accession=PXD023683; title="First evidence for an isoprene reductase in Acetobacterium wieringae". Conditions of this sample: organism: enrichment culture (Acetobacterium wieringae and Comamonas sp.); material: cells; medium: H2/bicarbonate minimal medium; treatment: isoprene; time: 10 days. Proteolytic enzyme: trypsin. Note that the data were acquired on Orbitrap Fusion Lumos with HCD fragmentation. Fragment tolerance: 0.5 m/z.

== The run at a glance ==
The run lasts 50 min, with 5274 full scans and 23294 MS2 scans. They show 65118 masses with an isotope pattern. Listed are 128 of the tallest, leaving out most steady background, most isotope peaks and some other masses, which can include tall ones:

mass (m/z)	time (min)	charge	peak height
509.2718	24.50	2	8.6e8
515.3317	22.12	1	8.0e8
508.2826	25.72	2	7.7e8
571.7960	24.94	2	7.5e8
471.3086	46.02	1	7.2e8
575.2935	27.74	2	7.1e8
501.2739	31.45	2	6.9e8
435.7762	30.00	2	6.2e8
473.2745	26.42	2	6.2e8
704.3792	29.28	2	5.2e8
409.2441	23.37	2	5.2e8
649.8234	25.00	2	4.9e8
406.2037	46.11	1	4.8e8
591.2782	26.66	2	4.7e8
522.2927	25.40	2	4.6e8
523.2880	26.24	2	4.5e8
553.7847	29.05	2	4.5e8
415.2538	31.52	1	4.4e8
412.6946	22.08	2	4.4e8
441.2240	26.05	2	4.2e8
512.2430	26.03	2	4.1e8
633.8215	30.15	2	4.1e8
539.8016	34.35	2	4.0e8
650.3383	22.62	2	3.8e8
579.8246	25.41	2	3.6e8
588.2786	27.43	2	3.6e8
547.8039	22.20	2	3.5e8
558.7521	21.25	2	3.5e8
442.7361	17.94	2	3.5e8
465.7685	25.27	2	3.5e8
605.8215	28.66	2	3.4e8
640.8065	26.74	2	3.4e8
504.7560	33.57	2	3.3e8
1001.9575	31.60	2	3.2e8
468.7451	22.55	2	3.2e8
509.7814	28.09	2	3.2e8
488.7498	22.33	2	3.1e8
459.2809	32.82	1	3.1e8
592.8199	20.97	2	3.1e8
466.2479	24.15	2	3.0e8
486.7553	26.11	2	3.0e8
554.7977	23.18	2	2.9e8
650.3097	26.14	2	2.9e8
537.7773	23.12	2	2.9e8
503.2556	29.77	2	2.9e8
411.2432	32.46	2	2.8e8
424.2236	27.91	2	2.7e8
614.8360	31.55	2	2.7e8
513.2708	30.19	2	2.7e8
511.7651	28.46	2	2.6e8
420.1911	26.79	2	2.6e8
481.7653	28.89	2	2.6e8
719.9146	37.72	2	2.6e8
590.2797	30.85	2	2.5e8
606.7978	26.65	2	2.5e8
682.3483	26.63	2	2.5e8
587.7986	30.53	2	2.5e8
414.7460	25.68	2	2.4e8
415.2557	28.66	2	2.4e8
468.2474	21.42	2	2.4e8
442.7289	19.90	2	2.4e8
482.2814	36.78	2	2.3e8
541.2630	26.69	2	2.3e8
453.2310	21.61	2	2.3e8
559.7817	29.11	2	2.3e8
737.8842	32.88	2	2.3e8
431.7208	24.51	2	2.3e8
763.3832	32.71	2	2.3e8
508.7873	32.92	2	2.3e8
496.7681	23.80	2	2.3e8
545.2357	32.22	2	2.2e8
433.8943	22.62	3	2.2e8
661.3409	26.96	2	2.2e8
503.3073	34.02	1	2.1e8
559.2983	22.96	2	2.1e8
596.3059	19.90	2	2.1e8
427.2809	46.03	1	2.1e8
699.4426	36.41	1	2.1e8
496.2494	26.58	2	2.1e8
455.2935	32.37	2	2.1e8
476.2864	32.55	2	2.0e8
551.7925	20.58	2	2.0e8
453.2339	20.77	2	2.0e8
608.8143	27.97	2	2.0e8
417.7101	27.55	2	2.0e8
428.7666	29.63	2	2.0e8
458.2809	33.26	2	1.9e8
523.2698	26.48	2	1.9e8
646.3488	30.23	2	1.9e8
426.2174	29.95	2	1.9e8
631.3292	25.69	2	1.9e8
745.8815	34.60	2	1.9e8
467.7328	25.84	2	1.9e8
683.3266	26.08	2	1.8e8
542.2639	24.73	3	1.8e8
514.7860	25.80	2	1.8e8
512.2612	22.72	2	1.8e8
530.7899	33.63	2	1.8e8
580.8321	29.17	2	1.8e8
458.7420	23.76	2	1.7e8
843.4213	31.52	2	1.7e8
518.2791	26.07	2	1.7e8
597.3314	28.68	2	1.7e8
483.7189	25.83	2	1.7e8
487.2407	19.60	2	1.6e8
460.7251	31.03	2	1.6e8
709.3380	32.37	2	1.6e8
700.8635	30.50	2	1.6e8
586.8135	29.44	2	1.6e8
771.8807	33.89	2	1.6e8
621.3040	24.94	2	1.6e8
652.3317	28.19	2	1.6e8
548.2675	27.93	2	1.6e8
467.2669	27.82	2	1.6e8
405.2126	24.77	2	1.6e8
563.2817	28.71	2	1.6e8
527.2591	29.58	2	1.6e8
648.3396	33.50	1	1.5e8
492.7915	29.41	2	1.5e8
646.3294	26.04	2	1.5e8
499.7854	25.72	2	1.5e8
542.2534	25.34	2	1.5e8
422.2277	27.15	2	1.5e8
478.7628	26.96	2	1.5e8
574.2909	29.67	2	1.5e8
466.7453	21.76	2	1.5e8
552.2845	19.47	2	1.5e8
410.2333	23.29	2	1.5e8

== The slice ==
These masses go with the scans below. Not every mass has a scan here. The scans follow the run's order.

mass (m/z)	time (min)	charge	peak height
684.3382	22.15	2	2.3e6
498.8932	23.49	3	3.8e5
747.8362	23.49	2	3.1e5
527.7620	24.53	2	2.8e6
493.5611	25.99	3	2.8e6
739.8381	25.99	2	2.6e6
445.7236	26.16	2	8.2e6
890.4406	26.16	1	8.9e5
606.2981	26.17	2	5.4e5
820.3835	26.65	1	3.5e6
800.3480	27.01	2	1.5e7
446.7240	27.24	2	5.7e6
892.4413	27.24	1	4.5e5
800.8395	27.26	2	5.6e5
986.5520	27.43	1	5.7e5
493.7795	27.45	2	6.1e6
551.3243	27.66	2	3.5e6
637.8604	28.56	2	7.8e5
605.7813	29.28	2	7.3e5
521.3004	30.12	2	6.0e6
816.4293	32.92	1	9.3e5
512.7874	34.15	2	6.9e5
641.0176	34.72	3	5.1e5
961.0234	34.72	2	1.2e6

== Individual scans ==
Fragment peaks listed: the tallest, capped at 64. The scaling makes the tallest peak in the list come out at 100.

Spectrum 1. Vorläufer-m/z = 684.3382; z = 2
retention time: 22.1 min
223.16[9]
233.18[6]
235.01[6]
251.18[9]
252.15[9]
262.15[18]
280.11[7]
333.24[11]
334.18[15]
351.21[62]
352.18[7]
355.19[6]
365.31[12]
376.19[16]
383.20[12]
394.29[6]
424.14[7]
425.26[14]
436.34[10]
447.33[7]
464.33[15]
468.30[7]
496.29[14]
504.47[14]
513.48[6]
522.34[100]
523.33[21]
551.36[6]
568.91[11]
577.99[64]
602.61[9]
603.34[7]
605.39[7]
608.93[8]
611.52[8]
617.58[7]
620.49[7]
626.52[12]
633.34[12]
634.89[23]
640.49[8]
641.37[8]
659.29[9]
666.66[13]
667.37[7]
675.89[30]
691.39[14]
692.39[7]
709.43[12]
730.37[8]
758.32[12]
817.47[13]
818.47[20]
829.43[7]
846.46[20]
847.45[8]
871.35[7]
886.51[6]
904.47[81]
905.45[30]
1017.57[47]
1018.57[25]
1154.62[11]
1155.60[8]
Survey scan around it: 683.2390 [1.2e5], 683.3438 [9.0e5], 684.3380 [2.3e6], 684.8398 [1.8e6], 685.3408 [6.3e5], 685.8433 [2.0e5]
Candidate: VNHLSSAHPYDK (prob. 0.99)
What each peak is: 262.15 y2 | 425.26 y3 | 522.34 y4 | 659.29 y5 | 730.37 y6 | 817.47 y7 | 904.47 y8 | 1017.57 y9 | 1154.62 y10 | 577.99 y10++ | 634.89 y11++ | 351.21 b3 | 464.33 b4 | 551.36 b5 | 709.43 b7 | 355.19 b7++ | 846.46 b8 | 611.52 b11++ | 886.51 y8-H2O | 333.24 b3-H2O | 334.18 b3-NH3 | 447.33 b4-NH3 | 620.49 b6-H2O | 691.39 b7-H2O | 829.43 b8-NH3 | 436.34 a4 | 818.47 a8 | 352.18 b3 M+1 | 847.45 b8 M+1 | 905.45 y8 M+1 | 1018.57 y9 M+1 | 1155.60 y10 M+1

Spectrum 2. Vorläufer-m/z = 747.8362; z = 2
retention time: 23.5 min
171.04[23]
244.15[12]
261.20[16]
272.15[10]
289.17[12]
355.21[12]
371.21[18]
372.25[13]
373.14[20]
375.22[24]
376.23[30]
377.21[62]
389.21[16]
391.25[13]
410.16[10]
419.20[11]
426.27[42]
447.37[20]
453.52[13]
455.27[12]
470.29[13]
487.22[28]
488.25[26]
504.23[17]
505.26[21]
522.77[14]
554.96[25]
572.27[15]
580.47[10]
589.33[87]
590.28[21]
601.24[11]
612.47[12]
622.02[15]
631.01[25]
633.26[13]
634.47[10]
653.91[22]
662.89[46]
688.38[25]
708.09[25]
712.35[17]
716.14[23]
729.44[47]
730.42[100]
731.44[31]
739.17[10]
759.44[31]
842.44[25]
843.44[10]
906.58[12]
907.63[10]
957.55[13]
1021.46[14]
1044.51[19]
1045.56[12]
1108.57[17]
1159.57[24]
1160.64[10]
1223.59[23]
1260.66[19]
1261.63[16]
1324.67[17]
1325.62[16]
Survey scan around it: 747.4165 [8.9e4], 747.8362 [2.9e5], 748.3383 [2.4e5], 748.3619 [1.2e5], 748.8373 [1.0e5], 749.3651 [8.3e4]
Candidate: AVTDSDM[Oxidation]AVYHNR (prob. 0.99)
What each peak is: 289.17 y2 | 426.27 y3 | 688.38 y5 | 759.44 y6 | 1021.46 y8 | 1108.57 y9 | 554.96 y9++ | 1223.59 y10 | 612.47 y10++ | 1324.67 y11 | 662.89 y11++ | 712.35 y12++ | 171.04 b2 | 272.15 b3 | 572.27 y4-NH3 | 244.15 a3 | 589.33 y4 or b6 | 1325.62 y11 M+1

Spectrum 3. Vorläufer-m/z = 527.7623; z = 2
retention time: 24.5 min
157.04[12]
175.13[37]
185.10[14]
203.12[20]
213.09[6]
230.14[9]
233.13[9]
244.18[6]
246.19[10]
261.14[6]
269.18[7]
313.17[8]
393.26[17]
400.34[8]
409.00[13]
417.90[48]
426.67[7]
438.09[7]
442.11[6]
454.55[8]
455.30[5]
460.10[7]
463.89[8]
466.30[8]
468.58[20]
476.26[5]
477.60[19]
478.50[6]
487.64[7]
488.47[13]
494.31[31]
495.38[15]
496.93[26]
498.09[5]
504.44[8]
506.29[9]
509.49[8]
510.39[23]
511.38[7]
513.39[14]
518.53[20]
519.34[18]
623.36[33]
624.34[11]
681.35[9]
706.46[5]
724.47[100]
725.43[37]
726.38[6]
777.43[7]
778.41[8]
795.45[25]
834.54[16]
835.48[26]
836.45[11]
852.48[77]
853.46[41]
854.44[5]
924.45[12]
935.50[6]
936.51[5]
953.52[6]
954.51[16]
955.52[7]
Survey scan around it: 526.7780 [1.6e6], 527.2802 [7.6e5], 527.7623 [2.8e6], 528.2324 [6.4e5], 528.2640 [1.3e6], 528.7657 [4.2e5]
Candidate: TTQTETFAR (prob. 0.99)
What each peak is: 246.19 y2 | 393.26 y3 | 494.31 y4 | 623.36 y5 | 724.47 y6 | 852.48 y7 | 426.67 y7++ | 953.52 y8 | 203.12 b2 | 476.26 y4-H2O | 706.46 y6-H2O | 417.90 y7-H2O++ | 935.50 y8-H2O | 185.10 b2-H2O | 313.17 b3-H2O | 175.13 y1 or a2 | 624.34 y5 M+1 | 725.43 y6 M+1 | 853.46 y7 M+1

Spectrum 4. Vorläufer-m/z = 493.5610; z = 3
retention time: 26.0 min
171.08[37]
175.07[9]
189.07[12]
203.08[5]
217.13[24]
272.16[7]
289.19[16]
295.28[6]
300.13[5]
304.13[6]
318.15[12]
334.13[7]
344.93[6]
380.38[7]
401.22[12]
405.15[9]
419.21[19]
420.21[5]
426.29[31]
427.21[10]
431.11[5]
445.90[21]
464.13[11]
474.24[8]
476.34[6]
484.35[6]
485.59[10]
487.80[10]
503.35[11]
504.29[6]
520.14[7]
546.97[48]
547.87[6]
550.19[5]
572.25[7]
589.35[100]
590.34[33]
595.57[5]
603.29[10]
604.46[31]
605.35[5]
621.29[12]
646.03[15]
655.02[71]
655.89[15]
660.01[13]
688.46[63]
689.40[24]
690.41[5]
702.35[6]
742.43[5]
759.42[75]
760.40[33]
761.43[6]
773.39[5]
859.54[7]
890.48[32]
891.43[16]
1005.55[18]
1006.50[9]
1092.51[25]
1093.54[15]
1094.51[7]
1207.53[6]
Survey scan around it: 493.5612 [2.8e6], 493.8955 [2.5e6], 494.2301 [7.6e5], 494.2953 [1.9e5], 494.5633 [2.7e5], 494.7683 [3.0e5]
Against scan 2, the neutral mass is about 16.00 Da lighter. Shared peaks include that scan's b2, y2, y3, y5 and y6. Moved by the same mass, divided by the ion's charge: scan 2's y8 to 1005.55, y9 to 1092.51, y9++ to 546.97, y10 to 1207.53, y10++ to 604.46.
Candidate: AVTDSDMAVYHNR (prob. 0.99)
What each peak is: 175.07 y1 | 289.19 y2 | 426.29 y3 | 688.46 y5 | 344.93 y5++ | 759.42 y6 | 380.38 y6++ | 1005.55 y8 | 503.35 y8++ | 1092.51 y9 | 546.97 y9++ | 1207.53 y10 | 604.46 y10++ | 655.02 y11++ | 171.08 b2 | 474.24 b5 | 742.43 y6-NH3 | 646.03 y11-H2O++ | 702.35 b7-H2O | 773.39 b8-H2O | 445.90 y7++ or b9++ | 589.35 y4 or b6 | 890.48 y7 or b9 | 487.80 prec-H2O+++ | 427.21 y3 M+1 | 689.40 y5 M+1 | 760.40 y6 M+1 | 1006.50 y8 M+1 | 1093.54 y9 M+1

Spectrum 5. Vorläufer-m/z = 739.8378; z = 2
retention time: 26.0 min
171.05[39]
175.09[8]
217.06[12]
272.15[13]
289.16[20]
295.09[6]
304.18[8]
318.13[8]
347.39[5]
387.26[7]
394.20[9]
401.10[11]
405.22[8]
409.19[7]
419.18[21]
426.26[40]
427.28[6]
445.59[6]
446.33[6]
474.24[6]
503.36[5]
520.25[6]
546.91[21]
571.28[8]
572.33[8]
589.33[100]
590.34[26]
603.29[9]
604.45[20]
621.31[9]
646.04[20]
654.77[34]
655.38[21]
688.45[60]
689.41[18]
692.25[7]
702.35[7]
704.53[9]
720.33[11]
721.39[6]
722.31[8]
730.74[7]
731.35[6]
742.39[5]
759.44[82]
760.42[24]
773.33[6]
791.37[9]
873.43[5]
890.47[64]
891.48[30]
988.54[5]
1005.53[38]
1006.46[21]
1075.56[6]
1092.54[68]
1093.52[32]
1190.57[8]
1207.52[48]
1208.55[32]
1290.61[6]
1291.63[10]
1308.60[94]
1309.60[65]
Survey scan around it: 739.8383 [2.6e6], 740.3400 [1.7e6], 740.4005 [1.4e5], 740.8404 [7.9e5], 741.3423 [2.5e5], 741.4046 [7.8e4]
The same neutral mass as scan 4, at another charge and at about the same time. The peaks in common include scan 4's y6, y8, y8++, y9, y9++, y10, y10++ and y11++.
Candidate: AVTDSDMAVYHNR (prob. 0.99)
What each peak is: 175.09 y1 | 289.16 y2 | 426.26 y3 | 688.45 y5 | 759.44 y6 | 890.47 y7 | 1005.53 y8 | 503.36 y8++ | 1092.54 y9 | 546.91 y9++ | 1207.52 y10 | 604.45 y10++ | 1308.60 y11 | 654.77 y11++ | 704.53 y12++ | 171.05 b2 | 387.26 b4 | 474.24 b5 | 720.33 b7 | 791.37 b8 | 409.19 y3-NH3 | 572.33 y4-NH3 | 742.39 y6-NH3 | 988.54 y8-NH3 | 1075.56 y9-NH3 | 1290.61 y11-H2O | 1291.63 y11-NH3 | 646.04 y11-H2O++ | 702.35 b7-H2O | 773.33 b8-H2O | 446.33 a5 | 692.25 a7 | 272.15 b3 or y2-NH3 | 589.33 y4 or b6 | 427.28 y3 M+1 | 689.41 y5 M+1 | 721.39 b7 M+1 | 760.42 y6 M+1 | 891.48 y7 M+1 | 1006.46 y8 M+1 | 1093.52 y9 M+1 | 1208.55 y10 M+1 | 1309.60 y11 M+1

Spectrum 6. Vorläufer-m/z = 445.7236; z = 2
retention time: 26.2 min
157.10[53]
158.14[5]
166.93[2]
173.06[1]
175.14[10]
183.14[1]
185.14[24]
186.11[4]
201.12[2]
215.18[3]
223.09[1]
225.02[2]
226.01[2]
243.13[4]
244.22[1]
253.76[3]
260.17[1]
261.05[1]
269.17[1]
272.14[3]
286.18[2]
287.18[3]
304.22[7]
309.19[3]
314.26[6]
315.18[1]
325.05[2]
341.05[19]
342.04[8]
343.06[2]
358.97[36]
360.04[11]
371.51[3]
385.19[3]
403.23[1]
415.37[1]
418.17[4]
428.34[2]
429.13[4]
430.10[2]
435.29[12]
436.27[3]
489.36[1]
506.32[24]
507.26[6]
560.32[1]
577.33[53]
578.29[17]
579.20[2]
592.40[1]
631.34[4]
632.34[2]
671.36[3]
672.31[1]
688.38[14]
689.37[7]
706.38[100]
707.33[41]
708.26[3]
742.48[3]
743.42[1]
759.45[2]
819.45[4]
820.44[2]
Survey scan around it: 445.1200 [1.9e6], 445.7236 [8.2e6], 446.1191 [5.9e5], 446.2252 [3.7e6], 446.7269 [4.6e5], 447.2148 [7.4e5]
Candidate: ALEAAMER (prob. 0.99)
What each peak is: 175.14 y1 | 304.22 y2 | 435.29 y3 | 506.32 y4 | 253.76 y4++ | 577.33 y5 | 706.38 y6 | 819.45 y7 | 185.14 b2 | 314.26 b3 | 385.19 b4 | 287.18 y2-NH3 | 418.17 y3-NH3 | 157.10 a2 | 428.34 a5 | 688.38 y6-H2O or a7 | 436.27 y3 M+1 | 507.26 y4 M+1 | 578.29 y5 M+1 | 707.33 y6 M+1 | 820.44 y7 M+1

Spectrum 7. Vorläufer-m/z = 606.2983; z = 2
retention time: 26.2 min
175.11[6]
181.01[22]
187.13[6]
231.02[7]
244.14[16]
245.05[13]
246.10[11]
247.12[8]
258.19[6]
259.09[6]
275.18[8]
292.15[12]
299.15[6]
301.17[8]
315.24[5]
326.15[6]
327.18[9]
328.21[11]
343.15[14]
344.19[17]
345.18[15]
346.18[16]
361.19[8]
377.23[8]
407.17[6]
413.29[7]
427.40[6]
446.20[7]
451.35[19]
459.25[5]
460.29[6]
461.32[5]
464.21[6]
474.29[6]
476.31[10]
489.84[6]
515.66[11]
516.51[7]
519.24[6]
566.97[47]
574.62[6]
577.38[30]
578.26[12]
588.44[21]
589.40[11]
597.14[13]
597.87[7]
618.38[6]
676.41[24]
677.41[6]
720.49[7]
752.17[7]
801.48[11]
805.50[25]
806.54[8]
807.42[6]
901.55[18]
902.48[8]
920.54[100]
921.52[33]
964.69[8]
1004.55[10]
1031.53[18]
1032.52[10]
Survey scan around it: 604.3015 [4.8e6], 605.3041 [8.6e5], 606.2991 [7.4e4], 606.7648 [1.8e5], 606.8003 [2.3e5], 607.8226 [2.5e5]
Candidate: YQDEVTVTTR (prob. 0.99)
What each peak is: 175.11 y1 | 377.23 y3 | 476.31 y4 | 577.38 y5 | 676.41 y6 | 805.50 y7 | 920.54 y8 | 292.15 b2 | 407.17 b3 | 258.19 y2-H2O | 459.25 y4-NH3 | 1031.53 y9-NH3 | 275.18 b2-NH3 | 519.24 b4-NH3 | 618.38 b5-NH3 | 597.14 prec-H2O++ | 578.26 y5 M+1 | 677.41 y6 M+1 | 806.54 y7 M+1 | 921.52 y8 M+1 | 1032.52 y9-NH3 M+1

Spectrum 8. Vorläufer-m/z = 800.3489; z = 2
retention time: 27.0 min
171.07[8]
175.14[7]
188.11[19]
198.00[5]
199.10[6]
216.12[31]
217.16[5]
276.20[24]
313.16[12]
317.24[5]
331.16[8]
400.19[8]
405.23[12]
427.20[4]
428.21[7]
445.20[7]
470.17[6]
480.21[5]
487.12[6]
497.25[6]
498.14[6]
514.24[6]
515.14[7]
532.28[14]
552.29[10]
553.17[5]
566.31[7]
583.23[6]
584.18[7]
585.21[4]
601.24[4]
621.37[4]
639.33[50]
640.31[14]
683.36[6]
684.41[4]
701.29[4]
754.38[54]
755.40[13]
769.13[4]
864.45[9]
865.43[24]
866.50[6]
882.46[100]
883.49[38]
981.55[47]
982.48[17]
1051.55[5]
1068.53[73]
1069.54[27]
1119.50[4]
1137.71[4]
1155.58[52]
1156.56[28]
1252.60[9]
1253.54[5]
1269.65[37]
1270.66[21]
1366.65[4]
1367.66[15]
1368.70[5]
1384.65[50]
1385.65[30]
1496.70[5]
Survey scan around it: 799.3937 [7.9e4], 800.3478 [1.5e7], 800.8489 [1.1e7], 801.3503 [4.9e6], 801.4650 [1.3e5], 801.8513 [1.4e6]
Candidate: NTDNSSVQDSFETR (prob. 0.99)
What each peak is: 175.14 y1 | 276.20 y2 | 405.23 y3 | 552.29 y4 | 639.33 y5 | 754.38 y6 | 882.46 y7 | 981.55 y8 | 1068.53 y9 | 1155.58 y10 | 1269.65 y11 | 1384.65 y12 | 216.12 b2 | 331.16 b3 | 445.20 b4 | 532.28 b5 | 621.37 y5-H2O | 864.45 y7-H2O | 865.43 y7-NH3 | 1051.55 y9-NH3 | 1252.60 y11-NH3 | 1366.65 y12-H2O | 1367.66 y12-NH3 | 198.00 b2-H2O | 199.10 b2-NH3 | 313.16 b3-H2O | 427.20 b4-H2O | 428.21 b4-NH3 | 514.24 b5-H2O | 515.14 b5-NH3 | 601.24 b6-H2O | 701.29 b7-NH3 | 188.11 a2 | 640.31 y5 M+1 | 755.40 y6 M+1 | 866.50 y7-NH3 M+1 | 883.49 y7 M+1 | 982.48 y8 M+1 | 1069.54 y9 M+1 | 1156.56 y10 M+1 | 1253.54 y11-NH3 M+1 | 1270.66 y11 M+1 | 1368.70 y12-NH3 M+1 | 1385.65 y12 M+1

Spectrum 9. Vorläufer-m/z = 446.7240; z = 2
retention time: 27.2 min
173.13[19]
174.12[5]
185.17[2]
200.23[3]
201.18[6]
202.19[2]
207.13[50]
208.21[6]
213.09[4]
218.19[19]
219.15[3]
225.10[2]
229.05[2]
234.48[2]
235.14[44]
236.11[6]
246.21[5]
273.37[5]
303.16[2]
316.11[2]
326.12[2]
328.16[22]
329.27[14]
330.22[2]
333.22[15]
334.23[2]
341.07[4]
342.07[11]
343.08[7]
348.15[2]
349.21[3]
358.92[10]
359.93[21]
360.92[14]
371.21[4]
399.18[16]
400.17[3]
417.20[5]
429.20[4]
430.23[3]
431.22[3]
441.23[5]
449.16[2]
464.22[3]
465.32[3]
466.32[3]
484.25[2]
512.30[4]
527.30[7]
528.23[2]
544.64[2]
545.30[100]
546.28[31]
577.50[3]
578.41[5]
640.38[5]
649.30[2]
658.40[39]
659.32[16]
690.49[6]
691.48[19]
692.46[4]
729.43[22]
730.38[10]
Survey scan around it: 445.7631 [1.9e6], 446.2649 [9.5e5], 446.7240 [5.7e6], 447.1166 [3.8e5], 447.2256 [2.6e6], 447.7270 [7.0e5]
Candidate: YALPDDAK (prob. 0.95)
What each peak is: 218.19 y2 | 333.22 y3 | 545.30 y5 | 658.40 y6 | 729.43 y7 | 235.14 b2 | 348.15 b3 | 200.23 y2-H2O | 201.18 y2-NH3 | 431.22 y4-NH3 | 527.30 y5-H2O | 640.38 y6-H2O | 207.13 a2 | 546.28 y5 M+1 | 659.32 y6 M+1 | 730.38 y7 M+1

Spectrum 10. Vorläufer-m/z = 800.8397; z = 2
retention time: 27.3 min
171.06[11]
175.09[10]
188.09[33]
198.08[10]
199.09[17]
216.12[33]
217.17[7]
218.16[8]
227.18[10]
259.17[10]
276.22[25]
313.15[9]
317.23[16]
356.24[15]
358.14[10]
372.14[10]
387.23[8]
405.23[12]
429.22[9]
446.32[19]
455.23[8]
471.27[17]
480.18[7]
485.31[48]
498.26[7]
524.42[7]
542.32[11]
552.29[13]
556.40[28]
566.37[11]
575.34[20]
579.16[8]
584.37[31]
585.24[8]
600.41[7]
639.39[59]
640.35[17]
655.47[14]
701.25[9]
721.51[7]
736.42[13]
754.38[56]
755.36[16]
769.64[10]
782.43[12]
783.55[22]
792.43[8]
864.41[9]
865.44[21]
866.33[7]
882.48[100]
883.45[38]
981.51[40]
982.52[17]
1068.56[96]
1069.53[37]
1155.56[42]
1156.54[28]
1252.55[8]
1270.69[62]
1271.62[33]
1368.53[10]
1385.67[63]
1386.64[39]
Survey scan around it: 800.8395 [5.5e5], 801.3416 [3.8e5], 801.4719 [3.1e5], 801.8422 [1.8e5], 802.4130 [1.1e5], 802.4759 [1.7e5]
Relative to scan 8, this peptide measures about 0.98 Da heavier. The peaks in common include scan 8's y3, y4, y5, y6, y7, y8, y9 and y10.
Candidate: NTDN[Deamidated]SSVQDSFETR (prob. 0.99)
What each peak is: 175.09 y1 | 276.22 y2 | 405.23 y3 | 552.29 y4 | 639.39 y5 | 754.38 y6 | 882.48 y7 | 981.51 y8 | 1068.56 y9 | 1155.56 y10 | 1270.69 y11 | 1385.67 y12 | 216.12 b2 | 446.32 b4 | 259.17 y2-NH3 | 387.23 y3-H2O | 736.42 y6-H2O | 864.41 y7-H2O | 865.44 y7-NH3 | 1252.55 y11-H2O | 1368.53 y12-NH3 | 198.08 b2-H2O | 199.09 b2-NH3 | 313.15 b3-H2O | 429.22 b4-NH3 | 701.25 b7-H2O | 188.09 a2 | 640.35 y5 M+1 | 755.36 y6 M+1 | 866.33 y7-NH3 M+1 | 883.45 y7 M+1 | 982.52 y8 M+1 | 1069.53 y9 M+1 | 1156.54 y10 M+1 | 1271.62 y11 M+1 | 1386.64 y12 M+1

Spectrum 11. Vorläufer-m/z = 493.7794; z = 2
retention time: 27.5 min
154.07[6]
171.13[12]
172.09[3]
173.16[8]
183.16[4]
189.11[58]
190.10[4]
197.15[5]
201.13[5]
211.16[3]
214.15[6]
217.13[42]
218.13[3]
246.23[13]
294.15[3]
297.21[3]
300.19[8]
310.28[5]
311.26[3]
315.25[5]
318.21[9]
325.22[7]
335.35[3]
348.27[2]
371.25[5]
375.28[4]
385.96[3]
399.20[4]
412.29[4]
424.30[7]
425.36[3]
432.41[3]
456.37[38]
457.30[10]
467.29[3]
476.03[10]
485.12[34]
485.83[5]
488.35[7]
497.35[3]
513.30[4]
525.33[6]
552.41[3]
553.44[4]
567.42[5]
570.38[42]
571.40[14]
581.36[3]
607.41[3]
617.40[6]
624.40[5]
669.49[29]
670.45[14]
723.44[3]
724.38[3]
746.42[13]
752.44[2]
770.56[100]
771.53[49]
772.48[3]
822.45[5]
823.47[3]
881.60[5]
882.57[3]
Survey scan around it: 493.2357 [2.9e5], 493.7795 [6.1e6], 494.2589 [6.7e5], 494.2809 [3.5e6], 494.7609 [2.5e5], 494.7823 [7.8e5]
Candidate: SETVNPIVK (prob. 0.99)
What each peak is: 246.23 y2 | 456.37 y4 | 570.38 y5 | 669.49 y6 | 770.56 y7 | 217.13 b2 | 318.21 b3 | 552.41 y5-H2O | 553.44 y5-NH3 | 752.44 y7-H2O | 881.60 y8-H2O | 300.19 b3-H2O | 399.20 b4-H2O | 513.30 b5-H2O | 723.44 b7-H2O | 724.38 b7-NH3 | 822.45 b8-H2O | 189.11 a2 | 485.12 prec-H2O++ | 457.30 y4 M+1 | 571.40 y5 M+1 | 670.45 y6 M+1 | 771.53 y7 M+1

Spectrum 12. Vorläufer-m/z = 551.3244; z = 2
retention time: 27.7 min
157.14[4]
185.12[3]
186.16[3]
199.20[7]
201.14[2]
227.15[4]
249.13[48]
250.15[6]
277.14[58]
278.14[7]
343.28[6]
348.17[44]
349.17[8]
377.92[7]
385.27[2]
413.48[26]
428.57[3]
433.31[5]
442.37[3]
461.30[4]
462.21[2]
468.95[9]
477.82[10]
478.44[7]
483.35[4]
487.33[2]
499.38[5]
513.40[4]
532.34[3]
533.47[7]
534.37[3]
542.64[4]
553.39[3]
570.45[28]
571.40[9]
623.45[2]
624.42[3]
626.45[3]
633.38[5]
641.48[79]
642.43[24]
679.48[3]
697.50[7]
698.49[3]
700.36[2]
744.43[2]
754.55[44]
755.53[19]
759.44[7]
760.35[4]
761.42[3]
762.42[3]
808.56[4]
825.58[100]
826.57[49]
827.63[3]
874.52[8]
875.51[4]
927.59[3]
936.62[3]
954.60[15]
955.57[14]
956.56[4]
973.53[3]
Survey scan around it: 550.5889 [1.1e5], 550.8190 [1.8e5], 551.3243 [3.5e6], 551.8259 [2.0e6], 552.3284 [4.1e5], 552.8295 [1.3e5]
Candidate: FEALAARPVK (prob. 0.99)
What each peak is: 343.28 y3 | 499.38 y4 | 570.45 y5 | 641.48 y6 | 754.55 y7 | 825.58 y8 | 413.48 y8++ | 954.60 y9 | 477.82 y9++ | 277.14 b2 | 348.17 b3 | 461.30 b4 | 532.34 b5 | 759.44 b7 | 955.57 b9 | 553.39 y5-NH3 | 623.45 y6-H2O | 624.42 y6-NH3 | 808.56 y8-NH3 | 936.62 y9-H2O | 468.95 y9-H2O++ | 249.13 a2 | 433.31 a4 | 927.59 a9 | 571.40 y5 M+1 | 642.43 y6 M+1 | 755.53 y7 M+1 | 760.35 b7 M+1 | 826.57 y8 M+1 | 956.56 b9 M+1

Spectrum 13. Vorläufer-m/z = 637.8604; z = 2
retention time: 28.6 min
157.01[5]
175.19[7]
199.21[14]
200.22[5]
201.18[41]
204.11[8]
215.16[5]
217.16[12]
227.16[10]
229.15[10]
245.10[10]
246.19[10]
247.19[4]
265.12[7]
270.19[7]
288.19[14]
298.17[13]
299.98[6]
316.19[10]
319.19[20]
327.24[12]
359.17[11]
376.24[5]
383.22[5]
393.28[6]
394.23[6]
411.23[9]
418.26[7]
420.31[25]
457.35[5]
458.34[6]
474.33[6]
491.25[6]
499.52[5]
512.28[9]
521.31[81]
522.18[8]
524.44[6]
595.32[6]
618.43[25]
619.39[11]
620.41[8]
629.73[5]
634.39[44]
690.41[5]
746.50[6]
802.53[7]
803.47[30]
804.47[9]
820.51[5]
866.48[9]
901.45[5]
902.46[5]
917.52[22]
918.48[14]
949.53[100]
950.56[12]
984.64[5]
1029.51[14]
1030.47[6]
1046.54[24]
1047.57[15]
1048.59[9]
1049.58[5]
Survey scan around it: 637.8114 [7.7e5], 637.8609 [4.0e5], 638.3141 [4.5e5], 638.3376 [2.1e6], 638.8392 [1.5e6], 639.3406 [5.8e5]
Candidate: unknown

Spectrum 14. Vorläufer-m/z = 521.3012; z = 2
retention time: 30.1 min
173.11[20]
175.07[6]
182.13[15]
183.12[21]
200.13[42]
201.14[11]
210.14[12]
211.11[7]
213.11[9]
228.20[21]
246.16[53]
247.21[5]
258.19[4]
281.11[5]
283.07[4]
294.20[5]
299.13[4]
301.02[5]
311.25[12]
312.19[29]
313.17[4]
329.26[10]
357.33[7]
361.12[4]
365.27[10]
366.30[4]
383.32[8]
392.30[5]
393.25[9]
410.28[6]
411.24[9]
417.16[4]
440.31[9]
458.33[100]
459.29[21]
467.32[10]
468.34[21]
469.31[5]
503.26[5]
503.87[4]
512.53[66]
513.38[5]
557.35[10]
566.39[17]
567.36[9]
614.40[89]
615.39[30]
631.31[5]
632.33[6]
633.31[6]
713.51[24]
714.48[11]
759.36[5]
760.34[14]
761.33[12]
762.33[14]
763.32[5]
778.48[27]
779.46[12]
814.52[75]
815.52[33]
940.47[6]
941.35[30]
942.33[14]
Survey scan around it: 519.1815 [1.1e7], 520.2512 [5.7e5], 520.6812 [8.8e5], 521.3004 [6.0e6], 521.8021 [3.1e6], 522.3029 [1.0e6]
Candidate: QVTVGVPDVK (prob. 0.99)
What each peak is: 246.16 y2 | 361.12 y3 | 458.33 y4 | 557.35 y5 | 614.40 y6 | 713.51 y7 | 357.33 y7++ | 814.52 y8 | 228.20 b2 | 329.26 b3 | 440.31 y4-H2O | 210.14 b2-H2O | 311.25 b3-H2O | 312.19 b3-NH3 | 410.28 b4-H2O | 411.24 b4-NH3 | 467.32 b5-H2O | 468.34 b5-NH3 | 566.39 b6-H2O | 778.48 b8-H2O | 200.13 a2 | 512.53 prec-H2O++ | 459.29 y4 M+1 | 469.31 b5-NH3 M+1 | 615.39 y6 M+1 | 714.48 y7 M+1 | 815.52 y8 M+1

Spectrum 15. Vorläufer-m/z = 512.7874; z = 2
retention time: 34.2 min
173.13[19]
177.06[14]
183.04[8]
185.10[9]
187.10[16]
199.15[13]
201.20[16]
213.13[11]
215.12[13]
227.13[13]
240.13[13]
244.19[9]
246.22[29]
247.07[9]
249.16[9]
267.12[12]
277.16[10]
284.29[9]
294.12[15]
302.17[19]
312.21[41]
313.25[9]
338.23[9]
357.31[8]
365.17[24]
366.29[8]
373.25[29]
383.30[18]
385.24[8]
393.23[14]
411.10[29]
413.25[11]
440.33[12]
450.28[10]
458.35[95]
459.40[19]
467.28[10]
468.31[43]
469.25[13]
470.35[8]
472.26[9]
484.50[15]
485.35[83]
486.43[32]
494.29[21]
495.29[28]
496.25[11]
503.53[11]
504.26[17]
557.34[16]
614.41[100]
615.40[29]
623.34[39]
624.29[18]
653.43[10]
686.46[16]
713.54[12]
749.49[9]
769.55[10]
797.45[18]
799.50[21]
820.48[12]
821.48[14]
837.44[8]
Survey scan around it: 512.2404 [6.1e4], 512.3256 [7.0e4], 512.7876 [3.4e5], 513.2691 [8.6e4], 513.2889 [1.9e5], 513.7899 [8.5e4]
Compared with scan 14, the neutral mass is about 17.03 Da lighter. The peaks in common include scan 14's y2, y4, y5, y6, y7 and y7++. Moved by the same mass: scan 14's b3 to 312.21.
Candidate: [Gln->pyro-Glu]-QVTVGVPDVK (prob. 0.99)
What each peak is: 246.22 y2 | 458.35 y4 | 557.34 y5 | 614.41 y6 | 713.54 y7 | 357.31 y7++ | 312.21 b3 | 468.31 b5 | 797.45 y8-NH3 | 294.12 b3-H2O | 393.23 b4-H2O | 450.28 b5-H2O | 284.29 a3 | 383.30 a4 | 440.33 y4-H2O or a5 | 459.40 y4 M+1 | 469.25 b5 M+1 | 615.40 y6 M+1

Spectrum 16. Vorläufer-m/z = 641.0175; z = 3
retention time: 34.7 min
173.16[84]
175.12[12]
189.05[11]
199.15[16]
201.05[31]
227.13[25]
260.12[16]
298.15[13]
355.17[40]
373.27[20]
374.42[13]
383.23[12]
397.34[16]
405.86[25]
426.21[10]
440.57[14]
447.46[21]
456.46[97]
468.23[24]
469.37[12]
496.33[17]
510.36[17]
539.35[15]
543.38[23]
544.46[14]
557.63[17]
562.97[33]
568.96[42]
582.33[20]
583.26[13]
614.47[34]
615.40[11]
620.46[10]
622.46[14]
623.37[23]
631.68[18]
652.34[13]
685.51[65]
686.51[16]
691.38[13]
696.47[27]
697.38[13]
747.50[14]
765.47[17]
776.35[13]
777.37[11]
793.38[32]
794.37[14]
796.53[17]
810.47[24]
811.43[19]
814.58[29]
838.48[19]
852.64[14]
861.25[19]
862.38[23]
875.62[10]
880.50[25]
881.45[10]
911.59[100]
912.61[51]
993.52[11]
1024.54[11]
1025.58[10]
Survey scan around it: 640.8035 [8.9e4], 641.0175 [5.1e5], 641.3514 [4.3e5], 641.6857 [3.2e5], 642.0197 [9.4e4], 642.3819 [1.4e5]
Candidate: TVPEQLNNNPEAAGIILK (prob. 0.99)
What each peak is: 260.12 y2 | 373.27 y3 | 543.38 y5 | 614.47 y6 | 685.51 y7 | 814.58 y8 | 911.59 y9 | 456.46 y9++ | 861.25 y16++ | 201.05 b2 | 298.15 b3 | 796.53 y8-H2O | 173.16 a2 | 615.40 y6 M+1 | 686.51 y7 M+1 | 912.61 y9 M+1

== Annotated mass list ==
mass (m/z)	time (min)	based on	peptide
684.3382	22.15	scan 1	VNHLSSAHPYDK
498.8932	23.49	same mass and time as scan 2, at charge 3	AVTDSDM[Oxidation]AVYHNR
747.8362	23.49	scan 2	AVTDSDM[Oxidation]AVYHNR
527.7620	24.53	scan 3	TTQTETFAR
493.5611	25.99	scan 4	AVTDSDMAVYHNR
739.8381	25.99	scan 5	AVTDSDMAVYHNR
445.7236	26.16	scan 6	ALEAAMER
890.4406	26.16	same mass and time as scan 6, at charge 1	ALEAAMER
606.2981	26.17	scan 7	YQDEVTVTTR
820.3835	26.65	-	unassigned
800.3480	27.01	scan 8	NTDNSSVQDSFETR
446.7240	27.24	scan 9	YALPDDAK
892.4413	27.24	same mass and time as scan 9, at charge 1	YALPDDAK
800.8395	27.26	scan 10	NTDN[Deamidated]SSVQDSFETR
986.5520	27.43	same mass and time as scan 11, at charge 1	SETVNPIVK
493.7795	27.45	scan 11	SETVNPIVK
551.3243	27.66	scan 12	FEALAARPVK
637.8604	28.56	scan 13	unassigned
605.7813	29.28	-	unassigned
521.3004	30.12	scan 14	QVTVGVPDVK
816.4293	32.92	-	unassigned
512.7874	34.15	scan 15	[Gln->pyro-Glu]-QVTVGVPDVK
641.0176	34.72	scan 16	TVPEQLNNNPEAAGIILK
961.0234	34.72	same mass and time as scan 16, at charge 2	TVPEQLNNNPEAAGIILK